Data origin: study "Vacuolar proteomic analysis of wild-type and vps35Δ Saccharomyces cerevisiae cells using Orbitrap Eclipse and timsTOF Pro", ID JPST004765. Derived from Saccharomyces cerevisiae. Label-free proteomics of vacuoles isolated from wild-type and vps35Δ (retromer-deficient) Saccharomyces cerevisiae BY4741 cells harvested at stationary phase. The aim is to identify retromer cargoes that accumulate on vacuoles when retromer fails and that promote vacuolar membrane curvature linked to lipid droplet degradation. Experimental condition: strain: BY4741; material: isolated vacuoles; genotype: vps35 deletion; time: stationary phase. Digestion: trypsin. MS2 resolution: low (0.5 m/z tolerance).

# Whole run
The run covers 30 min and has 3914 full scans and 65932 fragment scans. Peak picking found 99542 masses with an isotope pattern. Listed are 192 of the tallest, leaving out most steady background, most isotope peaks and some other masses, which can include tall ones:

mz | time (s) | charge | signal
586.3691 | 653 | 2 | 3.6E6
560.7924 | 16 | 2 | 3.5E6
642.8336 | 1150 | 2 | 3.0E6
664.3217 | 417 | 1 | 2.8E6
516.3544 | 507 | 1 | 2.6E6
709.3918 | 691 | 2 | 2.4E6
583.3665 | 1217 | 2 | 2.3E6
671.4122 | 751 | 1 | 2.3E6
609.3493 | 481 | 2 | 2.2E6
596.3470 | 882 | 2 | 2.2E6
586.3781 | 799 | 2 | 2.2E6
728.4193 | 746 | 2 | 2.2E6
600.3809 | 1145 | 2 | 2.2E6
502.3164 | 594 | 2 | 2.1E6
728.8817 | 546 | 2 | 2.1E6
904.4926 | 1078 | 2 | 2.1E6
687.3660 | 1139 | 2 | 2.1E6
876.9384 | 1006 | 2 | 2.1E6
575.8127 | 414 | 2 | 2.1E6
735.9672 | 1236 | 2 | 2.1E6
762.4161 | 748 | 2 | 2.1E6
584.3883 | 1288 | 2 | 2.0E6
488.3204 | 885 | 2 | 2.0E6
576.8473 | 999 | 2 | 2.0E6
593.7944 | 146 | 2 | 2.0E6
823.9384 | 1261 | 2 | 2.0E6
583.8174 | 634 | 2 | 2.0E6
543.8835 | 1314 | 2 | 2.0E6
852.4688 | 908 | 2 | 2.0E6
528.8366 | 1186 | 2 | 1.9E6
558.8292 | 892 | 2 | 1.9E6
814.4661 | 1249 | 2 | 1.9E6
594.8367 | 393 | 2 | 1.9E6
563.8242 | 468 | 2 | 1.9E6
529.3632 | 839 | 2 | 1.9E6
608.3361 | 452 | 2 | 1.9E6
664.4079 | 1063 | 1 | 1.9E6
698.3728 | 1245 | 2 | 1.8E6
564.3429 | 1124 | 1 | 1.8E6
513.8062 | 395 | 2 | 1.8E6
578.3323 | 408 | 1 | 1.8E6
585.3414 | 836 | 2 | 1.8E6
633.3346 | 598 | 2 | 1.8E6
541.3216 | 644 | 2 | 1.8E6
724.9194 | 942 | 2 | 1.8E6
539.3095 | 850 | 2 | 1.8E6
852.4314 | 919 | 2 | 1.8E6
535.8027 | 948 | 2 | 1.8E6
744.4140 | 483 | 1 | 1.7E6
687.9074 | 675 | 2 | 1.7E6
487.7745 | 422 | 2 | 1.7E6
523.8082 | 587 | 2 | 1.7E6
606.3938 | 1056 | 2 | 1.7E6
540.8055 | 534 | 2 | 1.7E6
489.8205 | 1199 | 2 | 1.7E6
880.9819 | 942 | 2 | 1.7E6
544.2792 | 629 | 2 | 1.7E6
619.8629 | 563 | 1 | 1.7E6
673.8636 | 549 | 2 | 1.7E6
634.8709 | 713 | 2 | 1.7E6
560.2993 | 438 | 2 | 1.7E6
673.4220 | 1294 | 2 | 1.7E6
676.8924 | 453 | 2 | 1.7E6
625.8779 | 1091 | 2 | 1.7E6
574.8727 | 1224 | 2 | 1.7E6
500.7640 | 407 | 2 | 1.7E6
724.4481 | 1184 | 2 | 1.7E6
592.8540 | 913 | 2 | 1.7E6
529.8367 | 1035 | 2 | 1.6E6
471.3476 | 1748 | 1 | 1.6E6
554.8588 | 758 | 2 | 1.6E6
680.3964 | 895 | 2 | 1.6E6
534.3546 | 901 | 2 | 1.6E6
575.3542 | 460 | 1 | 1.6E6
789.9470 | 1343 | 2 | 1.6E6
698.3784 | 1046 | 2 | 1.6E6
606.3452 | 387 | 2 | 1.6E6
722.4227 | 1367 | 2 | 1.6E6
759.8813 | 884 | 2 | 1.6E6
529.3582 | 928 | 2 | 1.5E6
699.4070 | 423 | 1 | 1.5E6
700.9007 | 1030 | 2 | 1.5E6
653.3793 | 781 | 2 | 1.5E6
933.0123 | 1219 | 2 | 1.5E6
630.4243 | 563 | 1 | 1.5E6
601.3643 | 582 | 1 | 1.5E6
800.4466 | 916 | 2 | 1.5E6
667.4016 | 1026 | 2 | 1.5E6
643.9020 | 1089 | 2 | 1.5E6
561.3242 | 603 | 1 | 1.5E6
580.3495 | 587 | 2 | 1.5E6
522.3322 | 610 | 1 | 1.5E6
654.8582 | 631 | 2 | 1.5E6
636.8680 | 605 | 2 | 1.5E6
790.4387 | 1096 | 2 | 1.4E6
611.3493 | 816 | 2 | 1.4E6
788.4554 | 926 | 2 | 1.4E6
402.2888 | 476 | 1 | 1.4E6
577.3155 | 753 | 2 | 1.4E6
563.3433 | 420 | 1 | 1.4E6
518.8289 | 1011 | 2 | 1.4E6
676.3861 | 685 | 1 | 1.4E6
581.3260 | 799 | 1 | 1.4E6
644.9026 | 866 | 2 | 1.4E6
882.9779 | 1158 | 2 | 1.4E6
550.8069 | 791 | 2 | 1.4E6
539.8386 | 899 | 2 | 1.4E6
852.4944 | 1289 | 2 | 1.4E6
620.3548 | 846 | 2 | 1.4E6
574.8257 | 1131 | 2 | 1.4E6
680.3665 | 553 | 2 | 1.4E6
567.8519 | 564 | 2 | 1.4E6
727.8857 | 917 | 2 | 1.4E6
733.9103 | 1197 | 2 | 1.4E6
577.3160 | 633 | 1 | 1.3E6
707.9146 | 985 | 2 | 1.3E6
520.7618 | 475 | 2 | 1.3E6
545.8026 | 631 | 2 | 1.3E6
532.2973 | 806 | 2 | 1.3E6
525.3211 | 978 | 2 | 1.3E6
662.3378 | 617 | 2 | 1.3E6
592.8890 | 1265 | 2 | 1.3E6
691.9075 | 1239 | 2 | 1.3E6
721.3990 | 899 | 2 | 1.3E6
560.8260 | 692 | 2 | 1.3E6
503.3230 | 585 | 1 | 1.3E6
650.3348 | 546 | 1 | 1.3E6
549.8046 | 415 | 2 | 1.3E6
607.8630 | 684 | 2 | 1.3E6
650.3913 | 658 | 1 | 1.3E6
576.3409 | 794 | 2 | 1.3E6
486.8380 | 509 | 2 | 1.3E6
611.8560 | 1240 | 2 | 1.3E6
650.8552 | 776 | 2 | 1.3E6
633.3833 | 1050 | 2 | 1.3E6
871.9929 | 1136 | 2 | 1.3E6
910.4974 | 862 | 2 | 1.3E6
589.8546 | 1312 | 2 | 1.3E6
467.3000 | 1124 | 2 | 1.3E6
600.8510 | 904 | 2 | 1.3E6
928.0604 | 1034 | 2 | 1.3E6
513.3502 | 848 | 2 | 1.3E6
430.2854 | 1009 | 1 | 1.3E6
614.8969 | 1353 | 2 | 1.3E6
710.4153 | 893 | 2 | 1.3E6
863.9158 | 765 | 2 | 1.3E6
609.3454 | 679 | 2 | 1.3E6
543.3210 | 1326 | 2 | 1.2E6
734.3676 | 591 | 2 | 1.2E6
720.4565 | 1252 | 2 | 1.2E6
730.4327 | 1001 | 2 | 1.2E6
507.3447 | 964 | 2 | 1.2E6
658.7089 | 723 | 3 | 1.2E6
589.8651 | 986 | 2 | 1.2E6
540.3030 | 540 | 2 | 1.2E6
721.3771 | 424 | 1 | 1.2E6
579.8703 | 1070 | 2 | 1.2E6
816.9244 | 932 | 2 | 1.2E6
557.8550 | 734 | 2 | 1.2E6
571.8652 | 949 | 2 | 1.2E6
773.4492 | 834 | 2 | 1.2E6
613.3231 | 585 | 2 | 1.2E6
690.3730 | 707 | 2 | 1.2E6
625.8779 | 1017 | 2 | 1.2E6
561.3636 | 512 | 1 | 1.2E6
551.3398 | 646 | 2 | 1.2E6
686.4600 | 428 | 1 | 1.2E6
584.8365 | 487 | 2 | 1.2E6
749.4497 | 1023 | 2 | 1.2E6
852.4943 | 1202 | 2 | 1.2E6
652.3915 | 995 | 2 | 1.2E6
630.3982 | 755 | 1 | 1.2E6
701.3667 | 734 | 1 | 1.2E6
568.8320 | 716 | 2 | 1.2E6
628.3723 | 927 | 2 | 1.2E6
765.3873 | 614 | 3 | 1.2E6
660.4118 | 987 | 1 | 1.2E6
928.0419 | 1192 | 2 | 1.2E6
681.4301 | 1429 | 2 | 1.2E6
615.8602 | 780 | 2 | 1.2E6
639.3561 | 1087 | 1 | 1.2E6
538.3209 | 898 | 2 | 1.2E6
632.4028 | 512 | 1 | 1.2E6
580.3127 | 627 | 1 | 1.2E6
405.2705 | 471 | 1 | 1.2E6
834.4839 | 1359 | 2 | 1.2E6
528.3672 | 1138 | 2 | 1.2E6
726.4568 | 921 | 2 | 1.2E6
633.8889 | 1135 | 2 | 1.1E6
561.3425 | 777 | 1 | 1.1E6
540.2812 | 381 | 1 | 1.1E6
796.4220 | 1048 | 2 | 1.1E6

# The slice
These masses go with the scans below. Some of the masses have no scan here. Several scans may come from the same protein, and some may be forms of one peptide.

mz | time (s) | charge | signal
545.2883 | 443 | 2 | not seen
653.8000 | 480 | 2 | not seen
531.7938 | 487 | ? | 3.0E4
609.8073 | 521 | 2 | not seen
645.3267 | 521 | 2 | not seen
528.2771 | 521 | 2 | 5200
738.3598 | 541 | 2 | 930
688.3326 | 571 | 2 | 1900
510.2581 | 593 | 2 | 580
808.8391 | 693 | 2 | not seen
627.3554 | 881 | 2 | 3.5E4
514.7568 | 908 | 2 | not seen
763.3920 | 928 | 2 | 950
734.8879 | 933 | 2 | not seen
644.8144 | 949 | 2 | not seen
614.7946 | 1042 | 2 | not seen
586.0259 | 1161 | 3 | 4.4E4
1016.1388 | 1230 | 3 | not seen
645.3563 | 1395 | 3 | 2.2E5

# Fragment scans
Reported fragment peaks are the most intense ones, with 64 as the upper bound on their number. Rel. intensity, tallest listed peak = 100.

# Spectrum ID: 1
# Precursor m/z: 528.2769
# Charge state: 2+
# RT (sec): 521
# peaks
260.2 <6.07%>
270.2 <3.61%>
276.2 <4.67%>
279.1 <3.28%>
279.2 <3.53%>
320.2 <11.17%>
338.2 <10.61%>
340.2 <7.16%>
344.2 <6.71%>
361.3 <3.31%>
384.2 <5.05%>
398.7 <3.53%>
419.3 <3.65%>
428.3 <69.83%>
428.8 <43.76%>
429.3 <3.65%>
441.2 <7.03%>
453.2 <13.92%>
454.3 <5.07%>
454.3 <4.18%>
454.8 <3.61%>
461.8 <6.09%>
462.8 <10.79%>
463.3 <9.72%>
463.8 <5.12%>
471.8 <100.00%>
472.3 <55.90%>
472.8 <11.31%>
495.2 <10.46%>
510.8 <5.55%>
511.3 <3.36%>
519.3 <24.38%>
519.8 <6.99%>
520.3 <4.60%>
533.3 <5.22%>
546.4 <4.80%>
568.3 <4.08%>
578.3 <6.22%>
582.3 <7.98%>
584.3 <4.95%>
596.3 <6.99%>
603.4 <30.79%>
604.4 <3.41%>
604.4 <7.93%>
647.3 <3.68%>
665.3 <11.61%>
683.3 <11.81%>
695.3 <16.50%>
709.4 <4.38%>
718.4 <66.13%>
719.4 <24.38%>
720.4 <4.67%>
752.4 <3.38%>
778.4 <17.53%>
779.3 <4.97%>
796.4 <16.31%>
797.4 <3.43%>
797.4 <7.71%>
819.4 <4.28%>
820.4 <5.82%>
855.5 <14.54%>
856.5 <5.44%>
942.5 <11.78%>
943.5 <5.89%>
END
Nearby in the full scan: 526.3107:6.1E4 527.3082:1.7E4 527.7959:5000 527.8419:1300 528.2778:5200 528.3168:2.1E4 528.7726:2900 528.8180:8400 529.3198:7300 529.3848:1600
Match: ISHDGGQTIK (confident)
Annotated peaks: 260.2 y2; 361.3 y3; 546.4 y5; 603.4 y6; 718.4 y7; 855.5 y8; 428.3 y8(2+); 942.5 y9; 471.8 y9(2+); 338.2 b3; 453.2 b4; 695.3 b7; 796.4 b8; 462.8 y9-18(2+); 320.2 b3-18; 778.4 b8-18; 519.3 prec-18(2+); 454.3 b4 13C; 604.4 y6 13C; 719.4 y7 13C; 797.4 b8 13C; 856.5 y8 13C; 943.5 y9 13C

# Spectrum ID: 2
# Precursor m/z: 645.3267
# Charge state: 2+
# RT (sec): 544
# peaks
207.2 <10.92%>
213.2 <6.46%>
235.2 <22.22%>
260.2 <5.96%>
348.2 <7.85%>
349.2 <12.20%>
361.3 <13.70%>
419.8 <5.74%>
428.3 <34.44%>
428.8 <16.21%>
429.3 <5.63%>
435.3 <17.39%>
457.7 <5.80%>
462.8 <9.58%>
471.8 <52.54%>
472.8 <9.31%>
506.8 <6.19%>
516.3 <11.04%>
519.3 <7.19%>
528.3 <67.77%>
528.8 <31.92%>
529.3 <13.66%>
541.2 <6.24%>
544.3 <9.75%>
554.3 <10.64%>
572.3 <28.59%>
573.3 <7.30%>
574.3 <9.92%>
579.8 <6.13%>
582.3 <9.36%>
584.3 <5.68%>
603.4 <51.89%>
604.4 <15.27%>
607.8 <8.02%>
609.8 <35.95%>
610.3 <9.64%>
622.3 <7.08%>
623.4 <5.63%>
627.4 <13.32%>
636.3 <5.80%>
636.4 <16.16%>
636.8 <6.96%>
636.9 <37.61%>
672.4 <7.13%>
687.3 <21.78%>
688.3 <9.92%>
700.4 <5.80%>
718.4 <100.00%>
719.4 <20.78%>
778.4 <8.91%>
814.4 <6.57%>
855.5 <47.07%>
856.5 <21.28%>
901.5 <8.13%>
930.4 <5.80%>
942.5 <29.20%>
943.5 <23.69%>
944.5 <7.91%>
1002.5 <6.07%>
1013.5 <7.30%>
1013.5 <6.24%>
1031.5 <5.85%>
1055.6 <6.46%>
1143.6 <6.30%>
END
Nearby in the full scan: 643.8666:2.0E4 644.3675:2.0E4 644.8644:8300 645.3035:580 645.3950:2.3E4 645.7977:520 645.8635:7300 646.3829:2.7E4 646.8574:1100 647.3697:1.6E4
Relative to scan 1, this peptide measures about 234.10 Da heavier. The peaks in common include scan 1's y2, y3, y6, y7, y8, y8(2+), y9 and y9(2+). Shifted by that mass: scan 1's b3 to 572.3 (b5 here), b4 to 687.3 (b6 here).
Match: AYISHDGGQTIK (confident)
Annotated peaks: 260.2 y2; 361.3 y3; 603.4 y6; 718.4 y7; 855.5 y8; 428.3 y8(2+); 942.5 y9; 471.8 y9(2+); 1055.6 y10; 528.3 y10(2+); 609.8 y11(2+); 235.2 b2; 348.2 b3; 435.3 b4; 572.3 b5; 687.3 b6; 1143.6 b11; 700.4 y7-18; 462.8 y9-18(2+); 519.3 y10-18(2+); 554.3 b5-18; 1013.5 b10-17; 207.2 a2; 544.3 a5; 901.5 a9; 1002.5 a10; 636.4 prec-18(2+); 573.3 b5 13C; 604.4 y6 13C; 688.3 b6 13C; 719.4 y7 13C; 856.5 y8 13C

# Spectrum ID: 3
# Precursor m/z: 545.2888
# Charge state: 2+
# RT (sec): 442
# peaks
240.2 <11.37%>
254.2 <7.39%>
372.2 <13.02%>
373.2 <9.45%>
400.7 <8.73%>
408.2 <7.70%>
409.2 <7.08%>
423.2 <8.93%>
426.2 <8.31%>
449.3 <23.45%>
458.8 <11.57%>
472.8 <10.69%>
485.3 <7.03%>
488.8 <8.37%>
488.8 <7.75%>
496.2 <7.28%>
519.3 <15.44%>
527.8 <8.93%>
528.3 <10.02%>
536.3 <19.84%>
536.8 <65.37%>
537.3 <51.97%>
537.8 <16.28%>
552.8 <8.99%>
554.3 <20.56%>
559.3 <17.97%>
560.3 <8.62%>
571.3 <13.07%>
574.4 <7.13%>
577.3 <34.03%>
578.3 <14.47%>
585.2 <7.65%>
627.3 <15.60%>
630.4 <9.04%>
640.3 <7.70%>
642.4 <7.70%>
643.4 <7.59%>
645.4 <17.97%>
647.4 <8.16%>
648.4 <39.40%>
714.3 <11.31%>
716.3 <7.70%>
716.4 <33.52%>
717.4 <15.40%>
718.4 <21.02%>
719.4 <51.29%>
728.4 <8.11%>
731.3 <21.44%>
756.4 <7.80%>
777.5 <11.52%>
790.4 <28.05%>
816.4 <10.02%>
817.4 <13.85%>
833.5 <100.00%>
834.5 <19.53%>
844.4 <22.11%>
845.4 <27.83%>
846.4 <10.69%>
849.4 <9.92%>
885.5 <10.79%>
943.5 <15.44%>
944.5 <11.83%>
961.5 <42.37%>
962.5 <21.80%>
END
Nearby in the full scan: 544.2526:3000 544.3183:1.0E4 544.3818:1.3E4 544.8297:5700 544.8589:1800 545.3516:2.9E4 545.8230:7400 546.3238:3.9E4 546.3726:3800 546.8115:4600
Match: KQDAQC[Carbamidomethyl]LVK (confident)
Annotated peaks: 519.3 y4; 647.4 y5; 718.4 y6; 833.5 y7; 961.5 y8; 372.2 b3; 571.3 b5; 731.3 b6; 844.4 b7; 943.5 b8; 630.4 y5-17; 408.2 y7-18(2+); 240.2 b2-17; 426.2 b4-17; 554.3 b5-17; 714.3 b6-17; 816.4 y7-17 or a7; 536.3 prec-18(2+); 834.5 y7 13C; 962.5 y8 13C

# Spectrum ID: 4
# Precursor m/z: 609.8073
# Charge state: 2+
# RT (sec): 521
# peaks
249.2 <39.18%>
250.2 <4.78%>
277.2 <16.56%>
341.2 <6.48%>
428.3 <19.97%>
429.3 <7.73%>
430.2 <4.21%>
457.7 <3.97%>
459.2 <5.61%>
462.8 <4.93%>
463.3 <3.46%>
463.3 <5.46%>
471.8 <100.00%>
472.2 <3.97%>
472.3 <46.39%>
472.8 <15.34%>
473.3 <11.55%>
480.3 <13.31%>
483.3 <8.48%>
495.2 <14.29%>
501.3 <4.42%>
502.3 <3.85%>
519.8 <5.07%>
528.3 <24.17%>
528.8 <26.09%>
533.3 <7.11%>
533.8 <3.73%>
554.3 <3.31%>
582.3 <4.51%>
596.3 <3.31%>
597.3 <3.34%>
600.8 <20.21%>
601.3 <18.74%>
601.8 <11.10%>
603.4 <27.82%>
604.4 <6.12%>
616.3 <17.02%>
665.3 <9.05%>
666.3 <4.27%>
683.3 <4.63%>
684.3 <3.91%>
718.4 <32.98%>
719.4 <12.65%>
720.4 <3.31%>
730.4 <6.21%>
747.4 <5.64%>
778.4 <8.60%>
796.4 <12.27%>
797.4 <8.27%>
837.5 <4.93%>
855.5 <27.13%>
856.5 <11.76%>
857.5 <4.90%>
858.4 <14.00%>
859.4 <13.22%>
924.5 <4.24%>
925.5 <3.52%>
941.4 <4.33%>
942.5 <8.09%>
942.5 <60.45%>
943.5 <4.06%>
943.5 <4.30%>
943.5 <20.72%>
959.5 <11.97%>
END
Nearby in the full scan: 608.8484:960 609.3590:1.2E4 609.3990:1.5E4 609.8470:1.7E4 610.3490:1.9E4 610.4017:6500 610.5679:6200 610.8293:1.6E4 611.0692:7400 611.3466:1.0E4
Relative to scan 2, the neutral mass is about 71.04 Da lighter. Shared peaks include scan 2's y6, y7, y8, y8(2+), y9 and y9(2+). Moved by the same mass: scan 2's b3 to 277.2 (b2 here), b5 to 501.3 (b4 here), b6 to 616.3 (b5 here).
Match: YISHDGGQTIK (confident)
Annotated peaks: 603.4 y6; 718.4 y7; 855.5 y8; 428.3 y8(2+); 942.5 y9; 471.8 y9(2+); 277.2 b2; 501.3 b4; 616.3 b5; 730.4 b7; 858.4 b8; 959.5 b9; 480.3 b9(2+); 837.5 y8-18; 924.5 y9-18; 483.3 b4-18; 941.4 b9-18; 249.2 a2; 528.3 y5-18 or y10(2+); 600.8 prec-18(2+); 604.4 y6 13C; 719.4 y7 13C; 856.5 y8 13C; 943.5 y9 13C

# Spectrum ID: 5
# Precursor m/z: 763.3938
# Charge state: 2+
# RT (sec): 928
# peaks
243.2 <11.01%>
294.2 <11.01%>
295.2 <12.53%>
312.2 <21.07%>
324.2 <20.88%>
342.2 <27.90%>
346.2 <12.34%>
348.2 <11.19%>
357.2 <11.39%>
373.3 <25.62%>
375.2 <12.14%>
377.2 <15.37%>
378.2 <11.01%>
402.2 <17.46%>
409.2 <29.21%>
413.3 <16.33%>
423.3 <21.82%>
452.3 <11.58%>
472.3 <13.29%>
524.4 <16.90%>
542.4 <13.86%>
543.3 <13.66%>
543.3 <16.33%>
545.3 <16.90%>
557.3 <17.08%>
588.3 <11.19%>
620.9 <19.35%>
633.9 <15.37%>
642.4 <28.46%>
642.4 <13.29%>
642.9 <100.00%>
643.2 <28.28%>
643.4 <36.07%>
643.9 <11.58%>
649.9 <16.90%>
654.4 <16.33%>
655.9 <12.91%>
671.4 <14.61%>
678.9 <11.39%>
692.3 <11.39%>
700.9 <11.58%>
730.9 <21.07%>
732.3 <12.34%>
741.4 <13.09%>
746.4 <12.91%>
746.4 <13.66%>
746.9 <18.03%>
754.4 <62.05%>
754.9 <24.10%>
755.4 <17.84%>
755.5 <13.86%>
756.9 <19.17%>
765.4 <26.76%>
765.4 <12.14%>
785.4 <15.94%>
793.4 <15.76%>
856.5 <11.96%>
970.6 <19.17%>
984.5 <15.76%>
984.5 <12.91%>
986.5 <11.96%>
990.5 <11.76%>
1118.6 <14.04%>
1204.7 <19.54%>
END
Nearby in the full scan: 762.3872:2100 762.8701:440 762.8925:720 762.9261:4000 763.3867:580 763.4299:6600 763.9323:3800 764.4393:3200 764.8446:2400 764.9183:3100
Match: EIVVTENK[Carbamidomethyl]FDFK (probable)
Annotated peaks: 294.2 y2; 409.2 y3; 741.4 y5; 984.5 y7; 543.3 y8(2+); 642.4 y10(2+); 243.2 b2; 342.2 b3; 542.4 b5; 671.4 b6; 785.4 b7; 970.6 b8; 324.2 b3-18; 423.3 b4-18; 524.4 b5-18; 413.3 a4; 643.4 a6; 754.4 prec-18(2+)

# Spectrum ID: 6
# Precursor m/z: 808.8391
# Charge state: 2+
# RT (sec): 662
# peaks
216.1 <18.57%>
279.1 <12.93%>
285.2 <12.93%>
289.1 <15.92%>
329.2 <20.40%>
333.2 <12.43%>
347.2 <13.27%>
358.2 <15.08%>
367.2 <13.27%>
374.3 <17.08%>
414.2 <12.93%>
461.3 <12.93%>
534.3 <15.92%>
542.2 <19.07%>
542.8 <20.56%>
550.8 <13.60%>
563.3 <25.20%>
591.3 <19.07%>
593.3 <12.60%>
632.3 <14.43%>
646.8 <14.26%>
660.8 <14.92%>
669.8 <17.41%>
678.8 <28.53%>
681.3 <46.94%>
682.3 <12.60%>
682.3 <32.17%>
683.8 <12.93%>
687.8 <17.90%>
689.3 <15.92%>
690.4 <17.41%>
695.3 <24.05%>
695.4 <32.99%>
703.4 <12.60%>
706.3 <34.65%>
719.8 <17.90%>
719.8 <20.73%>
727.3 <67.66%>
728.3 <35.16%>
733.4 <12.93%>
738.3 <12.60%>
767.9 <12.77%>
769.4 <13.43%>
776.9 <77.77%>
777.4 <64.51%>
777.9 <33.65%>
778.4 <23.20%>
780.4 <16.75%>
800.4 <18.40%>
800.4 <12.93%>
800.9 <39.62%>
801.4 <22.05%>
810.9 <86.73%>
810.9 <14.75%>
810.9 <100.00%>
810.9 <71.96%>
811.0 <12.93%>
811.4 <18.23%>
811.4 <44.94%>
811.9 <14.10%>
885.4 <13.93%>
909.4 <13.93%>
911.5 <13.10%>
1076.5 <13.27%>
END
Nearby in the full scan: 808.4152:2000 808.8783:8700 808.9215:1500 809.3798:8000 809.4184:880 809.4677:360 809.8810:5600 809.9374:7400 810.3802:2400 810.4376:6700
Match: YPSNEDMVM[Oxidation]C[Carbamidomethyl]QVK (confident)
Annotated peaks: 374.3 y3; 534.3 y4; 681.3 y5; 780.4 y6; 911.5 y7; 678.8 y11(2+); 727.3 y12(2+); 591.3 b5; 706.3 b6; 689.3 b6-17; 563.3 a5; 682.3 y5 13C

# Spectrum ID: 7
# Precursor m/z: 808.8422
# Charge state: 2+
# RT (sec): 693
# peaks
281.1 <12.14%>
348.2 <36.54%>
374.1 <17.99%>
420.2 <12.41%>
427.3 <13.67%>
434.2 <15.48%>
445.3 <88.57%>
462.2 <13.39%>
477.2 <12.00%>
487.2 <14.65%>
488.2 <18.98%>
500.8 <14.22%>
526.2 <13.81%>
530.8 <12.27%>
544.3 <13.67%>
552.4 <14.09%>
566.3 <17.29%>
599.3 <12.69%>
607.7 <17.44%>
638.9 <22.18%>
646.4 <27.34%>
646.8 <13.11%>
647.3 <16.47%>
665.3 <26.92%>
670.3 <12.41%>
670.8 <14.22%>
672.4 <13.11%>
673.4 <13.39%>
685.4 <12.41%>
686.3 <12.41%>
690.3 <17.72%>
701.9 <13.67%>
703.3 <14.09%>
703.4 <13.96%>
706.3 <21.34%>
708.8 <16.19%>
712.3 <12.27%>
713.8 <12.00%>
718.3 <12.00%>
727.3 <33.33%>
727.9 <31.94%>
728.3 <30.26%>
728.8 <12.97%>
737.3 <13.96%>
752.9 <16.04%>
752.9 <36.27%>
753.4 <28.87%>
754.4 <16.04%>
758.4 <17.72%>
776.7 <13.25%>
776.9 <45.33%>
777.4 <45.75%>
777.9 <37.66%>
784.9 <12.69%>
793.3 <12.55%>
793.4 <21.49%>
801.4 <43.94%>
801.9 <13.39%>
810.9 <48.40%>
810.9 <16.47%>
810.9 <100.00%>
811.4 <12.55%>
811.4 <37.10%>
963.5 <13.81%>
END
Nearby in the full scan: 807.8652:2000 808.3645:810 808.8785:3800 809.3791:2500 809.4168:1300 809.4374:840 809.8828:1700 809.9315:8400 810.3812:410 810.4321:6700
The same precursor as scan 6. A modification may sit on another residue here, which would move the fragments between the two sites. The peaks in common include scan 6's b6, y3 and y12(2+).
Match: YPSNEDM[Oxidation]VMC[Carbamidomethyl]QVK (probable)
Annotated peaks: 374.1 y3; 665.3 y5; 727.3 y12(2+); 348.2 b3; 462.2 b4; 706.3 b6; 445.3 b4-17; 434.2 a4

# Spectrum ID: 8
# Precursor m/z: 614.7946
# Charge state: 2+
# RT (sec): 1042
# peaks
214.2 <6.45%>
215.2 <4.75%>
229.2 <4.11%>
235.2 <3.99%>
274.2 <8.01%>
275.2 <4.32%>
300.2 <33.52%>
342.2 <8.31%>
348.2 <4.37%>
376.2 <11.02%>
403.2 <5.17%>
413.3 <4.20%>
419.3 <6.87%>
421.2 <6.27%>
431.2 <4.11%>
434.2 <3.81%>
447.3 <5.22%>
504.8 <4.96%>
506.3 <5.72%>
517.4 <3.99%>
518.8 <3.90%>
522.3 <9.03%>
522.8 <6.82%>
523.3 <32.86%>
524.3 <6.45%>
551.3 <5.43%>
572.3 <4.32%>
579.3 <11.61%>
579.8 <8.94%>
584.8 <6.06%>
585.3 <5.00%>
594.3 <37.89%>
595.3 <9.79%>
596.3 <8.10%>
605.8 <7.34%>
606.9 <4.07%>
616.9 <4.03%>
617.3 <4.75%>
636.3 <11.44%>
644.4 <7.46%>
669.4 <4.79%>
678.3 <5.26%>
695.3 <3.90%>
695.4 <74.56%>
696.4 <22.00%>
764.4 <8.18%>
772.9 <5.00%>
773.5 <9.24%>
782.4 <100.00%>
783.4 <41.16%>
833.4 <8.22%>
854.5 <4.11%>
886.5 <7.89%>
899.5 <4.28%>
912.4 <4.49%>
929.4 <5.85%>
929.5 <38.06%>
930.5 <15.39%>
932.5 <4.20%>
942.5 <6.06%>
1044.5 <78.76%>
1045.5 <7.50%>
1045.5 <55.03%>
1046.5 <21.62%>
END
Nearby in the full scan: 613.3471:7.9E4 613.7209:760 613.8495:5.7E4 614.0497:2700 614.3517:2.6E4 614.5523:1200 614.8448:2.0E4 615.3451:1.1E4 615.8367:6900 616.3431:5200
Match: AIDFSTAFNDK (confident)
Annotated peaks: 376.2 y3; 523.3 y4; 594.3 y5; 695.4 y6; 348.2 y6(2+); 782.4 y7; 929.5 y8; 1044.5 y9; 522.8 y9(2+); 579.3 y10(2+); 300.2 b3; 447.3 b4; 764.4 y7-18; 912.4 y8-17; 617.3 b6-18; 419.3 a4; 605.8 prec-18(2+); 524.3 y4 13C; 595.3 y5 13C; 696.4 y6 13C; 783.4 y7 13C; 930.5 y8 13C; 1045.5 y9 13C

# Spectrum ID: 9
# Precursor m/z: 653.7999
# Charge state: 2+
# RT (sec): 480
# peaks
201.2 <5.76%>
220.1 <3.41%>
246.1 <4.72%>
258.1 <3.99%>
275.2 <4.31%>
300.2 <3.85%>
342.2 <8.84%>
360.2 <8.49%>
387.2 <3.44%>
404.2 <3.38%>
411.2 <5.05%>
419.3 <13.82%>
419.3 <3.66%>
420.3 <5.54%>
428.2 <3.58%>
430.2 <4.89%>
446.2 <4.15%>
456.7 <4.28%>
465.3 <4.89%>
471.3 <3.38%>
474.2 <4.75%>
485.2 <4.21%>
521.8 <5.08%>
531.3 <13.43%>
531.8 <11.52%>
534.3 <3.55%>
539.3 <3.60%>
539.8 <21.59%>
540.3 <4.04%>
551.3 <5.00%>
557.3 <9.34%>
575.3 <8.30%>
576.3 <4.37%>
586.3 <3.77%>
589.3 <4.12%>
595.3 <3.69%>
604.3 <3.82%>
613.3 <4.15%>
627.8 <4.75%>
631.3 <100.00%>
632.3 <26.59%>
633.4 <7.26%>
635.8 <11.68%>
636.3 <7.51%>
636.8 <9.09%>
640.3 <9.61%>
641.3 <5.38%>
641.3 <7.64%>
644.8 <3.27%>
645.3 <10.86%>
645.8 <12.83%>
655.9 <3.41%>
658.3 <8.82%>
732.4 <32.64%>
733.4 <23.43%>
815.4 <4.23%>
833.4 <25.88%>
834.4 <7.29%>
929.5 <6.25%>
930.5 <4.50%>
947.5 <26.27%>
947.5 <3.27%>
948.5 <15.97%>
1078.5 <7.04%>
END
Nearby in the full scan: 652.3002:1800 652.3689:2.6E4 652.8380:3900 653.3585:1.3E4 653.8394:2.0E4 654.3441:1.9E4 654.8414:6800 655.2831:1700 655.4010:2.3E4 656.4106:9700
Match: EVMNTTPDGSGAK (confident)
Annotated peaks: 275.2 y3; 419.3 y5; 534.3 y6; 631.3 y7; 732.4 y8; 833.4 y9; 947.5 y10; 1078.5 y11; 539.8 y11(2+); 589.3 y12(2+); 360.2 b3; 474.2 b4; 575.3 b5; 258.1 y3-17; 613.3 y7-18; 815.4 y9-18; 929.5 y10-18; 342.2 b3-18; 557.3 b5-18; 658.3 b6-18; 446.2 a4; 644.8 prec-18(2+); 632.3 y7 13C; 834.4 y9 13C

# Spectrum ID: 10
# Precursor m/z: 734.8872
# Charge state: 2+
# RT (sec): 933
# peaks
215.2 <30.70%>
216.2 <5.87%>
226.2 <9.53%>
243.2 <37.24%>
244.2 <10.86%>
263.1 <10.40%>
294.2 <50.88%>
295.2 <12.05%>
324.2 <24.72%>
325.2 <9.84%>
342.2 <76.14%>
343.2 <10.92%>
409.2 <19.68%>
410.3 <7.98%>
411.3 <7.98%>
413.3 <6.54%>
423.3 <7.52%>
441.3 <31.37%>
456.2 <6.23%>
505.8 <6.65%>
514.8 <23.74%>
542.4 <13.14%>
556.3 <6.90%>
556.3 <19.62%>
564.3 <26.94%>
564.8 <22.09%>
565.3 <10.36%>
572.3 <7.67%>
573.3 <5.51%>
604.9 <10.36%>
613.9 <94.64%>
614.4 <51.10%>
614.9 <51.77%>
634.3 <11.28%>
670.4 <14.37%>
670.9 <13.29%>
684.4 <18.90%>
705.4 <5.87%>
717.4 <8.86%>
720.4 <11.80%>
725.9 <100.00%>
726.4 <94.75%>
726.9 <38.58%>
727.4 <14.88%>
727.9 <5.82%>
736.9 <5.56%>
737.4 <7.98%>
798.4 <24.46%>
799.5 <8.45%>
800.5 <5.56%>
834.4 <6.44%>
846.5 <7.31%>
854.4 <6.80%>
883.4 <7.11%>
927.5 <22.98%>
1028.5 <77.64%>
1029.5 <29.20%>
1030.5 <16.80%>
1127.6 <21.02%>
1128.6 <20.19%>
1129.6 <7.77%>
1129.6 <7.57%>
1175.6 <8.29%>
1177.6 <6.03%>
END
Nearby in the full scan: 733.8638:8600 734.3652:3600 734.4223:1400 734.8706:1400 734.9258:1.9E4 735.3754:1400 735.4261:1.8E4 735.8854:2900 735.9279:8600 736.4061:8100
Compared with scan 5, the neutral mass is about 57.01 Da lighter. The peaks in common include that scan's b2, b3, b5, y2 and y3. Shifted by that mass, divided by the ion's charge: scan 5's y5 to 684.4, y7 to 927.5, y8(2+) to 514.8, y10(2+) to 613.9.
Match: EIVVTENKFDFK (confident)
Annotated peaks: 294.2 y2; 409.2 y3; 556.3 y4; 684.4 y5; 798.4 y6; 927.5 y7; 1028.5 y8; 514.8 y8(2+); 1127.6 y9; 564.3 y9(2+); 613.9 y10(2+); 670.4 y11(2+); 243.2 b2; 342.2 b3; 441.3 b4; 542.4 b5; 1175.6 b10; 505.8 y8-18(2+); 604.9 y10-18(2+); 226.2 b2-17; 324.2 b3-18; 423.3 b4-18; 215.2 a2; 413.3 a4; 725.9 prec-18(2+); 799.5 y6 13C; 1029.5 y8 13C

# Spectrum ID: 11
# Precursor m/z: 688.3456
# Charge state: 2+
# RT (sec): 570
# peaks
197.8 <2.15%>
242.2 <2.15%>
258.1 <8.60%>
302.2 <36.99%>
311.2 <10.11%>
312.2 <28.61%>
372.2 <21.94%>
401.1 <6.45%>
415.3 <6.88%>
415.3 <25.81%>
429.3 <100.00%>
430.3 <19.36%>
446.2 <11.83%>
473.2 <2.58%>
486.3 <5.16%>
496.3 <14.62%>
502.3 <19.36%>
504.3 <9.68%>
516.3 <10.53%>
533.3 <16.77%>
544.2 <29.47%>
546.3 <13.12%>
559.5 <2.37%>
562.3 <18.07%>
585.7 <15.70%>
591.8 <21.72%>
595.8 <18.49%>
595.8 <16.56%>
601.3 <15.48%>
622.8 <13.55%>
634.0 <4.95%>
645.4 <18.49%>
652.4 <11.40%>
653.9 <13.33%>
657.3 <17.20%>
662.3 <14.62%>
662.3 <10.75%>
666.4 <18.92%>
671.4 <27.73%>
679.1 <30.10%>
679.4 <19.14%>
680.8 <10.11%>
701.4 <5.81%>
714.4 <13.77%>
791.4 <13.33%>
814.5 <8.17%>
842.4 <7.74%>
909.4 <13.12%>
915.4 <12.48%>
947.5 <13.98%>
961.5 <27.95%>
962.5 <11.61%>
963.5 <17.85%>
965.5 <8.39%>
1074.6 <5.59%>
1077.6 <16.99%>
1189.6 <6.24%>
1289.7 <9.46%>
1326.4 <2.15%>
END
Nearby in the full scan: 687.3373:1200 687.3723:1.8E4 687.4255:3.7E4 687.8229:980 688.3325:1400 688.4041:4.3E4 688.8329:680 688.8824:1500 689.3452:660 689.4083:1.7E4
Match: SVDISC[Carbamidomethyl]EGVPK[Carbamidomethyl]K (likely); or SVDISC[Carbamidomethyl]EGVPKK[Carbamidomethyl] (unlikely)
Localization is not certain.
Annotated peaks (top candidate): 429.3 y3; 714.4 y6; 961.5 y8; 1074.6 y9; 1189.6 y10; 302.2 b3; 415.3 b4; 502.3 b5; 662.3 b6; 791.4 b7; 947.5 b9; 679.1 prec-18(2+); 430.3 y3 13C; 962.5 y8 13C

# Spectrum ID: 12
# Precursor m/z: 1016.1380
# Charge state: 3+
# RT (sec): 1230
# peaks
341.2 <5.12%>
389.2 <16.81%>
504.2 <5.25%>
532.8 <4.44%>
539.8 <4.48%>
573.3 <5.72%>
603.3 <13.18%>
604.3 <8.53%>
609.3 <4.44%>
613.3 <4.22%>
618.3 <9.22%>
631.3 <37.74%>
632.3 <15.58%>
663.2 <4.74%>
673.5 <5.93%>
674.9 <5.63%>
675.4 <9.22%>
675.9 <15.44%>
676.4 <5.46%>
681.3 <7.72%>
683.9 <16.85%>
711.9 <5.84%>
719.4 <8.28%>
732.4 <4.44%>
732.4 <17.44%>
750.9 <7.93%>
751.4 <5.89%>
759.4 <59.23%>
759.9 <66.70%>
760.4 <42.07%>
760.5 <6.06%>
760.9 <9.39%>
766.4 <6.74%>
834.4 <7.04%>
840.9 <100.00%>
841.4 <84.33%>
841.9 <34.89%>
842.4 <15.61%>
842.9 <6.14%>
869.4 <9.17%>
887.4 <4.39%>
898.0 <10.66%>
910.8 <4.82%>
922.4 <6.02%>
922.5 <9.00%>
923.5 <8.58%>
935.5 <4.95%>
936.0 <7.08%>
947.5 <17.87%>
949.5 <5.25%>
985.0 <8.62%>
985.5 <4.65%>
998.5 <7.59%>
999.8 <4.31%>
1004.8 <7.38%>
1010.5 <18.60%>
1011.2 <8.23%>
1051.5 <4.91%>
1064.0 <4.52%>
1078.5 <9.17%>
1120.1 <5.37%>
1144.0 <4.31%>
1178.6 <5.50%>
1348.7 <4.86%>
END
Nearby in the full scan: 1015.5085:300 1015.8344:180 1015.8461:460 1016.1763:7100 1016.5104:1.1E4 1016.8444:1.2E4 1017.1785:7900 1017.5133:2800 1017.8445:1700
Relative to scan 9, the neutral mass is about 1739.81 Da heavier. Shared peaks include that scan's y7, y8, y10, y11 and y11(2+).
Match: TWTEYQLETTIYPNEVMNTTPDGSGAK (probable)
Annotated peaks: 631.3 y7; 732.4 y8; 947.5 y10; 1078.5 y11; 539.8 y11(2+); 759.4 y15(2+); 840.9 y16(2+); 998.5 y19(2+); 389.2 b3; 681.3 b5; 922.5 b7; 1051.5 b8; 683.9 b11(2+); 935.5 b15(2+); 985.0 b16(2+); 613.3 y7-18; 663.2 b5-18; 1348.7 b11-18; 1010.5 prec-18(3+); 632.3 y7 13C

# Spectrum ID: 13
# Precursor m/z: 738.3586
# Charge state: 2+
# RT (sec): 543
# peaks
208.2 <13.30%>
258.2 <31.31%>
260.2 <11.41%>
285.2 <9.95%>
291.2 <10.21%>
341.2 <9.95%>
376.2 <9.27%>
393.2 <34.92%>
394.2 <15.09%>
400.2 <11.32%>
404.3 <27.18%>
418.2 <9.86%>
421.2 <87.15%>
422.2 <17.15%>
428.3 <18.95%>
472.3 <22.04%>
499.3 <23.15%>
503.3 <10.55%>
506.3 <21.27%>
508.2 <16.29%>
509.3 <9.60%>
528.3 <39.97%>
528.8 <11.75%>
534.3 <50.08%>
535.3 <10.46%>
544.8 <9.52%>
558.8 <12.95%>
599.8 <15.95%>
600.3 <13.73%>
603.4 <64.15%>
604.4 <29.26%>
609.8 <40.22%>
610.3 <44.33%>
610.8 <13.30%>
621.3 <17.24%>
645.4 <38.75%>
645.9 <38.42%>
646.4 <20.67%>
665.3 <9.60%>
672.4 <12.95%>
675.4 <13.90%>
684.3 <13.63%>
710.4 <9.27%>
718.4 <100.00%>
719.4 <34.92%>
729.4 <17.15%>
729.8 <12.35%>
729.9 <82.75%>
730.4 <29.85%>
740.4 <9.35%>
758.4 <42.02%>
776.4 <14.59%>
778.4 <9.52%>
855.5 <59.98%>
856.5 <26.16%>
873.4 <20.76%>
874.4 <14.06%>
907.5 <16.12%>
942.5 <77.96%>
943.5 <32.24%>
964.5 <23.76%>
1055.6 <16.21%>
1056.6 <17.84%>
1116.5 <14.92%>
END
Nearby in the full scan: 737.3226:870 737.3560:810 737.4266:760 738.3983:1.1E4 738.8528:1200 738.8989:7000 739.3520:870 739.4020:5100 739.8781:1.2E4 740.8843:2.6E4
Against scan 2, the neutral mass is about 186.06 Da heavier. Shared peaks include scan 2's y2, y6, y7, y8, y9, y10 and y11(2+). Shifted by that mass: scan 2's b2 to 421.2 (b4 here), b3 to 534.3 (b5 here), b4 to 621.3 (b6 here), b5 to 758.4 (b7 here), b6 to 873.4 (b8 here).
Match: GEAYISHDGGQTIK (confident)
Annotated peaks: 260.2 y2; 603.4 y6; 718.4 y7; 855.5 y8; 942.5 y9; 1055.6 y10; 609.8 y11(2+); 645.4 y12(2+); 258.2 b3; 421.2 b4; 534.3 b5; 621.3 b6; 758.4 b7; 873.4 b8; 740.4 b7-18; 393.2 a4; 506.3 a5; 428.3 y8(2+) or b8-18(2+); 528.3 y10(2+) or y5-18; 729.4 prec-18(2+); 422.2 b4 13C; 535.3 b5 13C; 604.4 y6 13C; 719.4 y7 13C; 856.5 y8 13C; 874.4 b8 13C; 943.5 y9 13C

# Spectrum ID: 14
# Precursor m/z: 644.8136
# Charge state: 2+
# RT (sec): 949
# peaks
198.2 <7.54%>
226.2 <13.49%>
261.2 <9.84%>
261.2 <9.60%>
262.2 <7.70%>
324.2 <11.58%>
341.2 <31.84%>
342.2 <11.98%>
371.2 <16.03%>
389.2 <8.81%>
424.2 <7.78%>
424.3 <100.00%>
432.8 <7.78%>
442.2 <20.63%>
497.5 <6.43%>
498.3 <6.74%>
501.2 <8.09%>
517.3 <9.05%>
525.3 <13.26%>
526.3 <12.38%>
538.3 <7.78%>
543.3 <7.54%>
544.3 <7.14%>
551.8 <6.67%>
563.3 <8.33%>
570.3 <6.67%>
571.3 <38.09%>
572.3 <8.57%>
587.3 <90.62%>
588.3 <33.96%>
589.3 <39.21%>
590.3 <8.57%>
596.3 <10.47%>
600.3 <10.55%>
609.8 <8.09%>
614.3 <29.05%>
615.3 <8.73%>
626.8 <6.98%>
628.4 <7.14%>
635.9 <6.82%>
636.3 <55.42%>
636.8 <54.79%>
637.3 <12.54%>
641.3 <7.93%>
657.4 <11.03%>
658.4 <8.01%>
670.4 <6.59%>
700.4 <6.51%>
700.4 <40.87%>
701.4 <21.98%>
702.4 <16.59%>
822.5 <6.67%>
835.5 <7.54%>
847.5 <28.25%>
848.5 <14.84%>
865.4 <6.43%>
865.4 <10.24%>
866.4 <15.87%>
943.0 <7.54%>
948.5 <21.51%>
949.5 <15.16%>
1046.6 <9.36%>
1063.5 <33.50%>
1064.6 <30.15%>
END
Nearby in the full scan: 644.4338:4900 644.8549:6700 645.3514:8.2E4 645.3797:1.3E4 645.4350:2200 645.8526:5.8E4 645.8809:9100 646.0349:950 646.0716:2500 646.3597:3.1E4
Match: [Delta:H(2)C(2)]-AQDTFIYYGGK (probable)
Annotated peaks: 261.2 y3; 424.3 y4; 587.3 y5; 700.4 y6; 948.5 y8; 1063.5 y9; 596.3 y10(2+); 226.2 b2; 341.2 b3; 442.2 b4; 589.3 b5; 865.4 b7; 570.3 y5-17; 1046.6 y9-17; 324.2 b3-17; 571.3 b5-18; 198.2 a2; 847.5 y7 or b7-18; 635.9 prec-18(2+); 588.3 y5 13C; 590.3 b5 13C; 701.4 y6 13C; 949.5 y8 13C

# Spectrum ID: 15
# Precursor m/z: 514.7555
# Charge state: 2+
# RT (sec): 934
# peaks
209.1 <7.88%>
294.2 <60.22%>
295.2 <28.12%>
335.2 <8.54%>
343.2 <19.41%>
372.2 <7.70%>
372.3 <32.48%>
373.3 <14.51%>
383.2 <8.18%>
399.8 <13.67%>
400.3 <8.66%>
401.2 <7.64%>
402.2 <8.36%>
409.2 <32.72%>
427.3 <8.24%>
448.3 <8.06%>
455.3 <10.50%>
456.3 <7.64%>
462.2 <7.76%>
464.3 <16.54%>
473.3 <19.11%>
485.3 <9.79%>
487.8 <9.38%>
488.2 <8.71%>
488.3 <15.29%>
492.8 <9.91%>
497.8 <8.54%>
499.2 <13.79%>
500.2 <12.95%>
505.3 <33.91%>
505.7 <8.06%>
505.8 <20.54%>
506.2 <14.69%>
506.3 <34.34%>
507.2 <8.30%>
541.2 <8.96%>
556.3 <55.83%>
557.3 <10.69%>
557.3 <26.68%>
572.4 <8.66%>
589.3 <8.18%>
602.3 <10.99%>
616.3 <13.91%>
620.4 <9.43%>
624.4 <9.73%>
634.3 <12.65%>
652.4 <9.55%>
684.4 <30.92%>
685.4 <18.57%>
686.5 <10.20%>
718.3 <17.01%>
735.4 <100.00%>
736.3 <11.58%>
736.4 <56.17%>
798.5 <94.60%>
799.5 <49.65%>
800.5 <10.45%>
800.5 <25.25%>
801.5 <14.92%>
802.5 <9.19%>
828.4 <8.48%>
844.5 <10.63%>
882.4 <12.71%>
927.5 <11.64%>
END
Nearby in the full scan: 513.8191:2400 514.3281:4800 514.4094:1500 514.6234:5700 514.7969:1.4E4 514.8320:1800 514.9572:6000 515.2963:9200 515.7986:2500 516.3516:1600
Against scan 10, the neutral mass is about 440.26 Da lighter. Recurring here: scan 10's y2, y3, y4, y5, y6 and y7. Shifted by that mass: scan 10's b10 to 735.4 (b6 here).
Match: TENKFDFK (confident)
Annotated peaks: 294.2 y2; 409.2 y3; 556.3 y4; 684.4 y5; 798.5 y6; 399.8 y6(2+); 927.5 y7; 464.3 y7(2+); 473.3 b4; 620.4 b5; 735.4 b6; 882.4 b7; 455.3 b4-18; 602.3 b5-18; 718.3 b6-17; 505.3 prec-18(2+); 557.3 y4 13C; 736.3 b6 13C; 799.5 y6 13C

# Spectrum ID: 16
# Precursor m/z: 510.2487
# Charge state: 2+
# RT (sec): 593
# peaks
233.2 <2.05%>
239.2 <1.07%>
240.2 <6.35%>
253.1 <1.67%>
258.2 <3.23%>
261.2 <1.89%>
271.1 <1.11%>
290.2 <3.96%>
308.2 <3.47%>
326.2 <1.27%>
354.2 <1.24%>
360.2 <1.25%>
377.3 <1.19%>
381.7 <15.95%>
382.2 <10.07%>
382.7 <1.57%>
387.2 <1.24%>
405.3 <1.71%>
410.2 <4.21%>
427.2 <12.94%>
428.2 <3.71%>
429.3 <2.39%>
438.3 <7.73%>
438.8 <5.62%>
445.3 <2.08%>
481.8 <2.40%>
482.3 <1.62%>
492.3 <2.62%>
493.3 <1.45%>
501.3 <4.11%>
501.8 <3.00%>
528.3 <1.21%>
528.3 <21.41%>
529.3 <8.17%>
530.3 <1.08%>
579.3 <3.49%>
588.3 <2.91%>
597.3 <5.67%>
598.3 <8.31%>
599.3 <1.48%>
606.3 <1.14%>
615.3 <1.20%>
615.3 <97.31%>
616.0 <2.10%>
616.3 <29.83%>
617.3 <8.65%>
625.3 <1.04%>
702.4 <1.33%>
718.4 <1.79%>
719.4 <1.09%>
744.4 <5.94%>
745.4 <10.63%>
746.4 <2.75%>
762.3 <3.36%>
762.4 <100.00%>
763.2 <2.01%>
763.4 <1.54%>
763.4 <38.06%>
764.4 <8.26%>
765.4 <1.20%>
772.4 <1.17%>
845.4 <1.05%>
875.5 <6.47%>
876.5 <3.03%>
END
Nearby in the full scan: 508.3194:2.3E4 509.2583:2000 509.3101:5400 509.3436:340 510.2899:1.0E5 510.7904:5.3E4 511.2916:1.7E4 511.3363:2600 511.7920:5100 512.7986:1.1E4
Match: GSIFSTHDR (confident)
Annotated peaks: 290.2 y2; 427.2 y3; 528.3 y4; 615.3 y5; 308.2 y5(2+); 762.4 y6; 381.7 y6(2+); 875.5 y7; 438.3 y7(2+); 481.8 y8(2+); 258.2 b3; 492.3 b5; 410.2 y3-17; 597.3 y5-18; 598.3 y5-17; 744.4 y6-18; 745.4 y6-17; 240.2 b3-18; 501.3 prec-18(2+); 428.2 y3 13C; 529.3 y4 13C; 599.3 y5-17 13C; 746.4 y6-17 13C; 876.5 y7 13C

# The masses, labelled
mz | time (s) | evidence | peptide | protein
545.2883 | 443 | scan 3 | KQDAQC[Carbamidomethyl]LVK | PEP1 (or a close relative)
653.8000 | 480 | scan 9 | EVMNTTPDGSGAK | PEP1
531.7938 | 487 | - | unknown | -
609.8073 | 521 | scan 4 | YISHDGGQTIK | PEP1 (or a close relative)
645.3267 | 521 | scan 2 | AYISHDGGQTIK | PEP1 (or a close relative)
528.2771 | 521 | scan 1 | ISHDGGQTIK | PEP1 (or a close relative)
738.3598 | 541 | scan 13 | GEAYISHDGGQTIK | PEP1
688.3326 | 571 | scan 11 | SVDISC[Carbamidomethyl]EGVPK[Carbamidomethyl]K (uncertain) | PEP1, if the peptide is right
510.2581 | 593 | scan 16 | GSIFSTHDR | PEP1
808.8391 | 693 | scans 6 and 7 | YPSNEDMVM[Oxidation]C[Carbamidomethyl]QVK | PEP1
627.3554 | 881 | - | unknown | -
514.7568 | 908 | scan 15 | TENKFDFK | PEP1
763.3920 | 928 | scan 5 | EIVVTENK[Carbamidomethyl]FDFK | PEP1
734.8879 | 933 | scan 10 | EIVVTENKFDFK | PEP1
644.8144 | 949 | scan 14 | [Delta:H(2)C(2)]-AQDTFIYYGGK | PEP1 (or a close relative)
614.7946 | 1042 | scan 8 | AIDFSTAFNDK | PEP1
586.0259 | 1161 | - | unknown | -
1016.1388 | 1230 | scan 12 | TWTEYQLETTIYPNEVMNTTPDGSGAK | PEP1
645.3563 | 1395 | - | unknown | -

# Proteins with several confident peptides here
- Scans 1, 2, 3, 4, 5, 6, 7, 8, 9, 10, 12, 13, 14, 15 and 16: 13 peptides of Vacuolar protein sorting/targeting protein VPS10 (PEP1, P32319). These scans cover residues 541-567, 587-597, 626-634, 728-739, 761-774, 803-811, 836-846 and 889-901 of its 1579 residues. 5 of the peptides could also come from a close relative. Scan 11 may belong here too.